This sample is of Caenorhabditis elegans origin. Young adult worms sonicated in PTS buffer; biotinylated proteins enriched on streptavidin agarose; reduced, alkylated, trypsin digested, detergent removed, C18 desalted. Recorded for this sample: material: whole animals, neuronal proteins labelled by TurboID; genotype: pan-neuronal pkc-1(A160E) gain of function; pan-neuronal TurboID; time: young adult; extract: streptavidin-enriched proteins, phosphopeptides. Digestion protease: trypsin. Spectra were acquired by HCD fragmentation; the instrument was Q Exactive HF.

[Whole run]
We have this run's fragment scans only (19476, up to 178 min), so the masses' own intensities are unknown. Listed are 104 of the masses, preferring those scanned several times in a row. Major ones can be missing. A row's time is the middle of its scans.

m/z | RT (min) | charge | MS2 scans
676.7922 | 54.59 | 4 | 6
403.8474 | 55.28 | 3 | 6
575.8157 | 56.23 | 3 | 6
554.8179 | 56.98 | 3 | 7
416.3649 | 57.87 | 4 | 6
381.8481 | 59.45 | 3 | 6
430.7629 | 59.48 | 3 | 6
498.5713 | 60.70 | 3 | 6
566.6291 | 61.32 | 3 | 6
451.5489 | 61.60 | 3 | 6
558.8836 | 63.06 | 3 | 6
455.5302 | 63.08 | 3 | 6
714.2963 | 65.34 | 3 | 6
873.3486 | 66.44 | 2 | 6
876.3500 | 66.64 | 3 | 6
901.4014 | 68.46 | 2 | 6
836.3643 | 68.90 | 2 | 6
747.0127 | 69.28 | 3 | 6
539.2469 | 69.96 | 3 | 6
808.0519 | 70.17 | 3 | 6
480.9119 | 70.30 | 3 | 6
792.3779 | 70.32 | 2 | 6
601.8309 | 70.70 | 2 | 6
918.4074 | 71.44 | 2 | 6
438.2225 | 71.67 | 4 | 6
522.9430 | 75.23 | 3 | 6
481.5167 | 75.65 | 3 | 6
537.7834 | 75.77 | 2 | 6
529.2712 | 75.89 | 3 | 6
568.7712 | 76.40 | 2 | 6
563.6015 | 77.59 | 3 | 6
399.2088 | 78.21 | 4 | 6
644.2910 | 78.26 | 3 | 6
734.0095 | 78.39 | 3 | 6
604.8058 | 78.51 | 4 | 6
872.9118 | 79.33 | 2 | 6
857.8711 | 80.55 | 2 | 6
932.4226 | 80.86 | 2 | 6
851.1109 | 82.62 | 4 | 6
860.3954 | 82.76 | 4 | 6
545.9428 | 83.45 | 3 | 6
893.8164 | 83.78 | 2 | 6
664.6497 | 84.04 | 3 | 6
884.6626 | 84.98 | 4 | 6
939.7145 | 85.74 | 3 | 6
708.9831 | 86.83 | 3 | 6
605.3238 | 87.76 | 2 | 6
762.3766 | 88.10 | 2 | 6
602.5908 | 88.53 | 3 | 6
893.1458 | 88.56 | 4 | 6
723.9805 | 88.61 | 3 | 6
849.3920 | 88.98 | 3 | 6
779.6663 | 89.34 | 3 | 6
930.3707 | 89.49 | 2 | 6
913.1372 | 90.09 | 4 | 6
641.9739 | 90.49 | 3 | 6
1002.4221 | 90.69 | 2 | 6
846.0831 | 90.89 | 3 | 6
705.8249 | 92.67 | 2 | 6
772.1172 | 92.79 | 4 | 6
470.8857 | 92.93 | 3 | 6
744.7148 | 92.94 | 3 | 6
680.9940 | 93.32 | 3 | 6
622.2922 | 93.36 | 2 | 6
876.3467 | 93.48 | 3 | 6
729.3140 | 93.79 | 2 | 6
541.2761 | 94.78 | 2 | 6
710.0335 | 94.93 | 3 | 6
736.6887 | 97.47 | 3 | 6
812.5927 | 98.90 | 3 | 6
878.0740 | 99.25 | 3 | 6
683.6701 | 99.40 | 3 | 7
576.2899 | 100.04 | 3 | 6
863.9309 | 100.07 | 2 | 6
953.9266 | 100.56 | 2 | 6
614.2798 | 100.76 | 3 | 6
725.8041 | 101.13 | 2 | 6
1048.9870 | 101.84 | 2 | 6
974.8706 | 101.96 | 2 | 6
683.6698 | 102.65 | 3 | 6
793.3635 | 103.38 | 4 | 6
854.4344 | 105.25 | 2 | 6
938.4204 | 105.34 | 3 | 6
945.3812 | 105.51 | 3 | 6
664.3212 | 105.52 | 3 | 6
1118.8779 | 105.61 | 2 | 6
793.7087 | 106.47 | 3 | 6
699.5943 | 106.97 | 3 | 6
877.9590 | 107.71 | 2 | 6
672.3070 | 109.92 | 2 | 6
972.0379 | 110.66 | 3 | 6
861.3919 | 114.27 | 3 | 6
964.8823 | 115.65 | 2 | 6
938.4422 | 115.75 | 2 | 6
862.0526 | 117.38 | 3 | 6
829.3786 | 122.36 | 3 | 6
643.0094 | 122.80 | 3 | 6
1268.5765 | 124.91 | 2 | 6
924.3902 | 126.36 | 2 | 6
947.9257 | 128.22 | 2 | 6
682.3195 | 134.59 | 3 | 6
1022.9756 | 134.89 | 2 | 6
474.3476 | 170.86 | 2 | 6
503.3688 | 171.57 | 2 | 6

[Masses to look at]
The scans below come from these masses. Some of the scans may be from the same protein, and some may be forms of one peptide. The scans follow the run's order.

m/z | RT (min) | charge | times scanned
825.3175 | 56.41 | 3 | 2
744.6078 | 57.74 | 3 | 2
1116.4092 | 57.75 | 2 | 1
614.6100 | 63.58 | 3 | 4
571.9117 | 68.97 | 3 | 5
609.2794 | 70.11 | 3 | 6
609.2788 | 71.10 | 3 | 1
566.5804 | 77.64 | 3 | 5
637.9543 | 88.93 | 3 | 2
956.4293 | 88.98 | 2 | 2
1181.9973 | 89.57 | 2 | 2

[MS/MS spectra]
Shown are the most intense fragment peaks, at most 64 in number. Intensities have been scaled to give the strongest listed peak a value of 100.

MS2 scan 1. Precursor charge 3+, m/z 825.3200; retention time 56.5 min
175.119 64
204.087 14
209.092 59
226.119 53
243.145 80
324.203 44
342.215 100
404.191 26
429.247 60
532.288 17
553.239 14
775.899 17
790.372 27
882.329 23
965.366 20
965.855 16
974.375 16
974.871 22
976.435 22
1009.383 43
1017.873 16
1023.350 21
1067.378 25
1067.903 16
What each peak is:
y1 +R	175.119
y3 +ND	404.191
y4 +K	532.288
y6 +EE	790.372
y8 +GE	976.435
y9^2 +E	553.239
y17^2	1023.350
b2 +NK	243.145
b3 +V	342.215
b4 +S	429.247
y15-H3PO4^2	882.329
y17-H3PO4^2	974.375
b2-NH3	226.119
b3-H2O	324.203
y17-H3PO4^2 M+1	974.871
Likeliest peptide: NKVSPST(ph)DDDDDEGEEEKNDR
Est. probability: 85%
Runners-up: NKVSPS(ph)TDDDDDEGEEEKNDR 10%
The site of the modification is ambiguous.
From: Ceramide synthase hyl-1 (hyl-1, G5ED45)

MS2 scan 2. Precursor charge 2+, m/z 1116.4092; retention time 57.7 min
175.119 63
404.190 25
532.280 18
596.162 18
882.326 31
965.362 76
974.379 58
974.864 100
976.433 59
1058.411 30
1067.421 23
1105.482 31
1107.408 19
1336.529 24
What each peak is:
y1 +R	175.119
y3 +ND	404.190
y4 +K	532.280
y8	976.433
y9 +E	1105.482
y15-H3PO4^2	882.326
y17-H3PO4^2	974.379
parent-H3PO4^2	1067.421
parent-H2O^2	1107.408
int. PST(ph)DD	596.162
Likeliest peptide: VSPST(ph)DDDDDEGEEEKNDR
Est. probability: 45%
Runners-up: VSPS(ph)TDDDDDEGEEEKNDR 20%; VS(ph)PSTDDDDDEGEEEKNDR 20%
The site of the modification is ambiguous.
From: Ceramide synthase hyl-1 (hyl-1, G5ED45)

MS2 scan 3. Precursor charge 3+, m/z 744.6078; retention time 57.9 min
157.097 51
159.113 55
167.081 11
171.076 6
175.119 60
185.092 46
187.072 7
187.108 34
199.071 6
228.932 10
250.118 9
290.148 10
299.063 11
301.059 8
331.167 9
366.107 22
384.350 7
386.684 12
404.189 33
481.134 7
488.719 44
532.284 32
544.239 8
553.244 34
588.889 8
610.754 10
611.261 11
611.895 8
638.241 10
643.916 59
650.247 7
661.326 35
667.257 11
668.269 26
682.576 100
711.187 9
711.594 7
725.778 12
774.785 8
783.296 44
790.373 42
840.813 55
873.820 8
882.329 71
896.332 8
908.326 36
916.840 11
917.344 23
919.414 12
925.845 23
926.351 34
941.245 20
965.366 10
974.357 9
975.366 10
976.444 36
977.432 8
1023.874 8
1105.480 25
Against scan 1, this peptide measures about 242.14 Da lighter. The peaks in common include scan 1's y1, y3, y4, y6, y8 and y9^2. Shifted by that mass: that scan's b4 to 187.108 (b2 here).
What each peak is:
y1 +R	175.119
y2 +D	290.148
y3 +N	404.189
y4 +K	532.284
y5 +E	661.326
y5^2	331.167
y6 +E	790.373
y7 +E	919.414
y8 +G	976.444
y8^2	488.719
y9 +E	1105.480
y9^2	553.244
y10^2 +D	610.754
y11^2 +D	668.269
y12^2 +D	725.778
y13^2 +D	783.296
y14^2 +D	840.813
y17^3 +PST(ph)	682.576
b2 +VS	187.108
y6-H2O^2	386.684
y9-H2O^2	544.239
y13-NH3^2	774.785
y15-H3PO4^2	882.329
y16-H3PO4^2	925.845
y17-H3PO4^2	974.357
a2	159.113
int. SP-CO	157.097
int. SP-H2O	167.081
int. SP	185.092
int. EG	187.072
int. PST(ph)	366.107
int. PST(ph)D	481.134
int. PST(ph)DDD	711.187
y16-H3PO4^2 M+1	926.351
Likeliest peptide: VSPST(ph)DDDDDEGEEEKNDR
Est. probability: 60%
Runners-up: VSPS(ph)TDDDDDEGEEEKNDR 35%
The site of the modification is ambiguous.
From: Ceramide synthase hyl-1 (hyl-1, G5ED45)

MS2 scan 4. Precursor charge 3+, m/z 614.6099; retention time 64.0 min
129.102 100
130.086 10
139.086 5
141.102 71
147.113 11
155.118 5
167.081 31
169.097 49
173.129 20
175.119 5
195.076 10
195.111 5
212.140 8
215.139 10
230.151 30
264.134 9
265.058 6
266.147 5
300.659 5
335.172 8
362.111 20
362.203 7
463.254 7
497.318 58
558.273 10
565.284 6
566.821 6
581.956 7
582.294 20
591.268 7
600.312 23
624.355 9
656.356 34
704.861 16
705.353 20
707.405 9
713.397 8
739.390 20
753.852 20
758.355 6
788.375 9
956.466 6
What each peak is:
y1 +K	147.113
y4 +PPR	497.318
b2 +AP	169.097
b3 +P	266.147
y1-H2O	129.102
y1-NH3	130.086
y12-H3PO4^2	656.356
y14-H3PO4^2	788.375
b4-H3PO4	335.172
b7-H3PO4	600.312
a2	141.102
parent-H3PO4^3	581.956
int. PP	195.111
int. PS(ph)	265.058
int. PPS(ph)	362.111
Likeliest peptide: APPS(ph)PPAPVM(ox)HS(ph)PPRK
Est. probability: 90%
Runners-up: -
From: Uncharacterized protein T27F2.1 (T27F2.1, Q22836)

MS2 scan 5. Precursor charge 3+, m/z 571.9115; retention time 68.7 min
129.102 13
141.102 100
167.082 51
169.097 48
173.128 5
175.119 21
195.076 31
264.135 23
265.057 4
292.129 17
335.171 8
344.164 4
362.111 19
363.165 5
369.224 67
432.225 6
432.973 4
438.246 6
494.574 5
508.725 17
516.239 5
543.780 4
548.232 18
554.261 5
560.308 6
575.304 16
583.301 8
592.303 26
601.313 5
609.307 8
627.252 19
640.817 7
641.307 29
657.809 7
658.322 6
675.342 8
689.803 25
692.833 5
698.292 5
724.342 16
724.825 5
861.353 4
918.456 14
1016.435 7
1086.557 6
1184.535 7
What each peak is:
y1 +R	175.119
y3 +PP	369.224
y8	1016.435
y8^2	508.725
y10 +PA	1184.535
y14^3	548.232
b2 +AP	169.097
b6	627.252
b7 +A	698.292
y4-H3PO4	438.246
y5-H3PO4	575.304
y8-H3PO4	918.456
y10-H3PO4	1086.557
y10-H3PO4^2	543.780
y11-H3PO4^2	592.303
y13-H3PO4^2	724.342
b4-H3PO4	335.171
b5-H3PO4	432.225
a2	141.102
int. PS(ph)	265.057
int. PVM(ox)	344.164
int. PPS(ph)	362.111
int. PPAPVM(ox)	609.307
Likeliest peptide: APPS(ph)PPAPVM(ox)HS(ph)PPR
Est. probability: 99%
Runners-up: -
From: Uncharacterized protein T27F2.1 (T27F2.1, Q22836)

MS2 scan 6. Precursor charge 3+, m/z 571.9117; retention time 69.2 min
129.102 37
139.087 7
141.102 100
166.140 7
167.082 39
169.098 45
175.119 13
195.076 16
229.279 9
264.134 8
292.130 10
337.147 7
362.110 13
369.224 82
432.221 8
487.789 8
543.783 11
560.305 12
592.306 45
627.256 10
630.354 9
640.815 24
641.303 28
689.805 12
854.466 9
The same precursor as scan 5. Shared peaks include scan 5's b2, b6, y1 and y3.
What each peak is:
y1 +R	175.119
y3 +PP	369.224
y5^2 +HS(ph)	337.147
y11^2	641.303
b2 +AP	169.098
b6	627.256
y10-H3PO4^2	543.783
y11-H3PO4^2	592.306
b5-H3PO4	432.221
a2	141.102
int. PPS(ph)	362.110
Likeliest peptide: APPS(ph)PPAPVM(ox)HS(ph)PPR
Est. probability: 99%
Runners-up: -
From: Uncharacterized protein T27F2.1 (T27F2.1, Q22836)

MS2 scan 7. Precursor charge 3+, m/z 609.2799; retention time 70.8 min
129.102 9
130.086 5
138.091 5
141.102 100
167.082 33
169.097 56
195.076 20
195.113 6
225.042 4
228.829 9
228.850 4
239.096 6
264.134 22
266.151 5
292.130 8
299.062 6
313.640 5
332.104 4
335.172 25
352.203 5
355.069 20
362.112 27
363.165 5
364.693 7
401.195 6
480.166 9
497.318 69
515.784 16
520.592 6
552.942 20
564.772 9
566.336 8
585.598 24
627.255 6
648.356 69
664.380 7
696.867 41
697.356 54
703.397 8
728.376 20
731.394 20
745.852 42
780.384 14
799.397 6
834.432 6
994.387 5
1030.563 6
Against scan 4, the neutral mass is about 15.99 Da lighter. Shared peaks include scan 4's b2, b3 and y4.
What each peak is:
y4	497.318
y6^2 +HS(ph)	401.195
y9^2 +PVM	564.772
y12^2 +PPA	697.356
y15^3 +PPS(ph)	585.598
b2 +AP	169.097
b3 +P	266.151
b6 +S(ph)PP	627.255
y1-H2O	129.102
y1-NH3	130.086
y5-H3PO4	566.336
y6-H3PO4	703.397
y6-H3PO4^2	352.203
y7-H3PO4	834.432
y9-H3PO4	1030.563
y9-H3PO4^2	515.784
y12-H3PO4^2	648.356
y14-H3PO4^2	780.384
b4-H3PO4	335.172
a2	141.102
int. PP	195.113
int. PPS(ph)	362.112
Likeliest peptide: APPS(ph)PPAPVMHS(ph)PPRK
Est. probability: 99%
Runners-up: -
From: Uncharacterized protein T27F2.1 (T27F2.1, Q22836)

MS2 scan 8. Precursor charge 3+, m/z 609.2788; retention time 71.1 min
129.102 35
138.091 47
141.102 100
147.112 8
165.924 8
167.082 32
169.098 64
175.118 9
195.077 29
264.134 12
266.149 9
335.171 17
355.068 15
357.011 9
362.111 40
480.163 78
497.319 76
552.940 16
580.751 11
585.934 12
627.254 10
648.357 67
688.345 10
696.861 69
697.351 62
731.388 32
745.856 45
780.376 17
Same precursor as scan 7 and at about the same time. The peaks in common include scan 7's b2, b3, b6, y4 and y12^2.
What each peak is:
y1 +K	147.112
y4 +PPR	497.319
y12^2	697.351
b2 +AP	169.098
b3 +P	266.149
b6 +S(ph)PP	627.254
y1-H2O	129.102
y12-H3PO4^2	648.357
y12-H2O^2	688.345
y14-H3PO4^2	780.376
b4-H3PO4	335.171
a2	141.102
int. PPS(ph)	362.111
Likeliest peptide: APPS(ph)PPAPVMHS(ph)PPRK
Est. probability: 90%
Runners-up: -
From: Uncharacterized protein T27F2.1 (T27F2.1, Q22836)

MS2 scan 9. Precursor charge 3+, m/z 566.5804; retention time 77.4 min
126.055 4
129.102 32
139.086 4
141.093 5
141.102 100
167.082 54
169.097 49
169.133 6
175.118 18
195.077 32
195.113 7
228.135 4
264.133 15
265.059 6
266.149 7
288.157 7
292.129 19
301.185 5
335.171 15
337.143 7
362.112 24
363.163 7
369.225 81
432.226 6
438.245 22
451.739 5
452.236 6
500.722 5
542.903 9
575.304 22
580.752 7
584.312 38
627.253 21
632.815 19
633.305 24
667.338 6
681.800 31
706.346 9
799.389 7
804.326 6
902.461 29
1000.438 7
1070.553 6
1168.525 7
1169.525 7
Relative to scan 5, the neutral mass is about 15.99 Da lighter. Shared peaks include scan 5's b2, b6, y1 and y3. Shifted by that mass, divided by the ion's charge: that scan's y8 to 1000.438, y8^2 to 500.722, y10 to 1168.525, y14^3 to 542.903.
What each peak is:
y1 +R	175.118
y3 +PP	369.225
y5^2 +HS(ph)	337.143
y6 +M	804.326
y8 +PV	1000.438
y8^2	500.722
y10 +PA	1168.525
y11^2 +P	633.305
y14^3 +PPS(ph)	542.903
b2 +AP	169.097
b3 +P	266.149
b6 +S(ph)PP	627.253
y4-H3PO4	438.245
y5-H3PO4	575.304
y5-H3PO4^2	288.157
y6-H3PO4	706.346
y8-H3PO4	902.461
y8-H3PO4^2	451.739
y10-H3PO4	1070.553
y11-H3PO4^2	584.312
b4-H3PO4	335.171
b5-H3PO4	432.226
a2	141.102
int. PP	195.113
int. PS(ph)	265.059
int. PPS(ph)	362.112
y8-H3PO4^2 M+1	452.236
y10 M+1	1169.525
Likeliest peptide: APPS(ph)PPAPVMHS(ph)PPR
Est. probability: 99%
Runners-up: -
From: Uncharacterized protein T27F2.1 (T27F2.1, Q22836)

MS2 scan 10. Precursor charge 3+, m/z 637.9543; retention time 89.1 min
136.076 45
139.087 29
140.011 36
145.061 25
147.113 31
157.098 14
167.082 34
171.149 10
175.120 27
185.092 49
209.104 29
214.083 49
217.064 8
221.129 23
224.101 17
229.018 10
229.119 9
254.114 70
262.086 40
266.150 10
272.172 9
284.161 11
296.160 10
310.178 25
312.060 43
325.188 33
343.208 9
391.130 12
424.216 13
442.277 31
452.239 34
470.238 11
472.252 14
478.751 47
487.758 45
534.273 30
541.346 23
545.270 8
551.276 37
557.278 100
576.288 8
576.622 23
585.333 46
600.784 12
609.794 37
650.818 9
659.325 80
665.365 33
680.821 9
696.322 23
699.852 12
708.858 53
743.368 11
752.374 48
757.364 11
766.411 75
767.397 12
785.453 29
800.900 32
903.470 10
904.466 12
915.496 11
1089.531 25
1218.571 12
What each peak is:
y1 +K	147.113
y2 +Y	310.178
y3 +N	424.216
y5 +LQ	665.365
y6 +T	766.411
y7 +H	903.470
y7^2	452.239
y8^2 +A	487.758
y9 +D	1089.531
y9^2	545.270
y10 +E	1218.571
y10^2	609.794
y11^2 +V	659.325
y12^2 +V	708.858
y13^2 +S	752.374
y14^2 +P	800.900
y14^3	534.273
b2 +SG	145.061
b3 +S(ph)	312.060
y8-H2O^2	478.751
y10-H2O^2	600.784
y11-NH3^2	650.818
y12-H2O^2	699.852
y13-H2O^2	743.368
b3-H3PO4	214.083
int. PS-CO	157.098
int. PS-H2O	167.082
int. PS	185.092
int. AH	209.104
int. VE	229.119
int. PSV-H2O	266.150
int. PSV	284.161
immonium Y	136.076
Likeliest peptide: SGS(ph)PSVVEDAHTLQNYK
Est. probability: 90%
Runners-up: S(ph)GSPSVVEDAHTLQNYK 10%
The site of the modification is ambiguous.
From: Kinesin-like protein klp-12 (klp-12, G5EGS3)

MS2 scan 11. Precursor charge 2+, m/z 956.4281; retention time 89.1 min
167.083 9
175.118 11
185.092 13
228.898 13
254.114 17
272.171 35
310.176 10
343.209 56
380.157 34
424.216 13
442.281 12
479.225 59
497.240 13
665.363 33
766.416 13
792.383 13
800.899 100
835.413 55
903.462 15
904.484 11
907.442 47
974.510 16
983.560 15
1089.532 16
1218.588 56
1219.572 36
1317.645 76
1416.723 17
The same neutral mass as scan 10, in a different charge state and at about the same time. Recurring here: scan 10's y2, y3, y5, y6, y7, y9, y10 and y14^2.
What each peak is:
y2 +YK	310.176
y3 +N	424.216
y5 +LQ	665.363
y6 +T	766.416
y7 +H	903.462
y8 +A	974.510
y9 +D	1089.532
y10 +E	1218.588
y11 +V	1317.645
y12 +V	1416.723
y14^2 +PS	800.899
y14-NH3^2	792.383
y15-H3PO4^2	835.413
b6-H3PO4	497.240
parent-H3PO4^2	907.442
int. PS-H2O	167.083
int. PS	185.092
Likeliest peptide: SGS(ph)PSVVEDAHTLQNYK
Est. probability: 90%
Runners-up: S(ph)GSPSVVEDAHTLQNYK 5%
The site of the modification is ambiguous.
From: Kinesin-like protein klp-12 (klp-12, G5EGS3)

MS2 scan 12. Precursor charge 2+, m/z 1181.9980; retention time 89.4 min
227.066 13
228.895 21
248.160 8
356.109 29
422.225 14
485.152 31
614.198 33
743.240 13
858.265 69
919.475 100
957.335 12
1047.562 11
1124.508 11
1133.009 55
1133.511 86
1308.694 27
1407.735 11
What each peak is:
y2 +TK	248.160
y4 +SS	422.225
y9	919.475
y10 +K	1047.562
y12 +NF	1308.694
y13 +V	1407.735
b2-H3PO4	227.066
b3-H3PO4	356.109
b4-H3PO4	485.152
b5-H3PO4	614.198
b6-H3PO4	743.240
b7-H3PO4	858.265
b8-H3PO4	957.335
parent-H3PO4^2	1133.009
parent-H3PO4^2 M+1	1133.511
Likeliest peptide: (ac)-S(ph)DEEEEDVNFKPGTEISSTK
Est. probability: 99%
Runners-up: -
From: Protein kinase domain-containing protein (C27D8.1, G5EBW7)

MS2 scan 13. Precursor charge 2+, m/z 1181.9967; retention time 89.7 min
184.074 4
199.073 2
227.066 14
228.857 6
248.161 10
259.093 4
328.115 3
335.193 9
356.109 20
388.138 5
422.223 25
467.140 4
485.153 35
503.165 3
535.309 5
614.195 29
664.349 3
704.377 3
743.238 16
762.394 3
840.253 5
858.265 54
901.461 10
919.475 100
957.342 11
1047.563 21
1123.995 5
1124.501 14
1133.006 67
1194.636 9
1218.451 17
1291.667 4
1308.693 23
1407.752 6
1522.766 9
Same precursor as scan 12 and at about the same time. The peaks in common include that scan's y2, y4, y9, y10, y12 and y13.
What each peak is:
y2 +TK	248.161
y3 +S	335.193
y4 +S	422.223
y5 +I	535.309
y6 +E	664.349
y9 +PGT	919.475
y10 +K	1047.563
y11 +F	1194.636
y12 +N	1308.693
y13 +V	1407.752
y13^2	704.377
y14 +D	1522.766
y9-H2O	901.461
y12-NH3	1291.667
b2-H3PO4	227.066
b3-H3PO4	356.109
b4-H3PO4	485.153
b5-H3PO4	614.195
b6-H3PO4	743.238
b7-H3PO4	858.265
b8-H3PO4	957.342
b10-H3PO4	1218.451
parent-H3PO4^2	1133.006
int. EE	259.093
int. EEE	388.138
int. DEEE	503.165
Likeliest peptide: (ac)-S(ph)DEEEEDVNFKPGTEISSTK
Est. probability: 99%
Runners-up: -
From: Protein kinase domain-containing protein (C27D8.1, G5EBW7)

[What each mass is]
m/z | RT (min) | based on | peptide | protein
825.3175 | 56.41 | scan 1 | NKVSPST(ph)DDDDDEGEEEKNDR (site uncertain) | hyl-1
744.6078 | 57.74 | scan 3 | VSPST(ph)DDDDDEGEEEKNDR (site uncertain) | hyl-1
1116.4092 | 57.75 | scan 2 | VSPST(ph)DDDDDEGEEEKNDR (site uncertain) | hyl-1
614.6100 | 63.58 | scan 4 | APPS(ph)PPAPVM(ox)HS(ph)PPRK | T27F2.1
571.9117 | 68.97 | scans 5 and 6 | APPS(ph)PPAPVM(ox)HS(ph)PPR | T27F2.1
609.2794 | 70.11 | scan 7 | APPS(ph)PPAPVMHS(ph)PPRK | T27F2.1
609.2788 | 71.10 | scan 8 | APPS(ph)PPAPVMHS(ph)PPRK | T27F2.1
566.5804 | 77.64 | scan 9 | APPS(ph)PPAPVMHS(ph)PPR | T27F2.1
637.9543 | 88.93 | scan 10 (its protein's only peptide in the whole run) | SGS(ph)PSVVEDAHTLQNYK (site uncertain) | klp-12 (rests on one peptide)
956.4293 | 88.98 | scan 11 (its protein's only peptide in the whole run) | SGS(ph)PSVVEDAHTLQNYK (site uncertain) | klp-12 (rests on one peptide)
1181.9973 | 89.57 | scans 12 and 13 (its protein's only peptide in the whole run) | (ac)-S(ph)DEEEEDVNFKPGTEISSTK | C27D8.1 (rests on one peptide)

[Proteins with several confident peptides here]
- Scans 1, 2 and 3: 2 peptides of Ceramide synthase hyl-1 (hyl-1, G5ED45). These scans cover residues 337-357 of its 368 residues.
- Scans 4, 5, 6, 7, 8 and 9: 2 peptides of Uncharacterized protein T27F2.1 (T27F2.1, Q22836). These scans cover residues 224-239 of its 535 residues.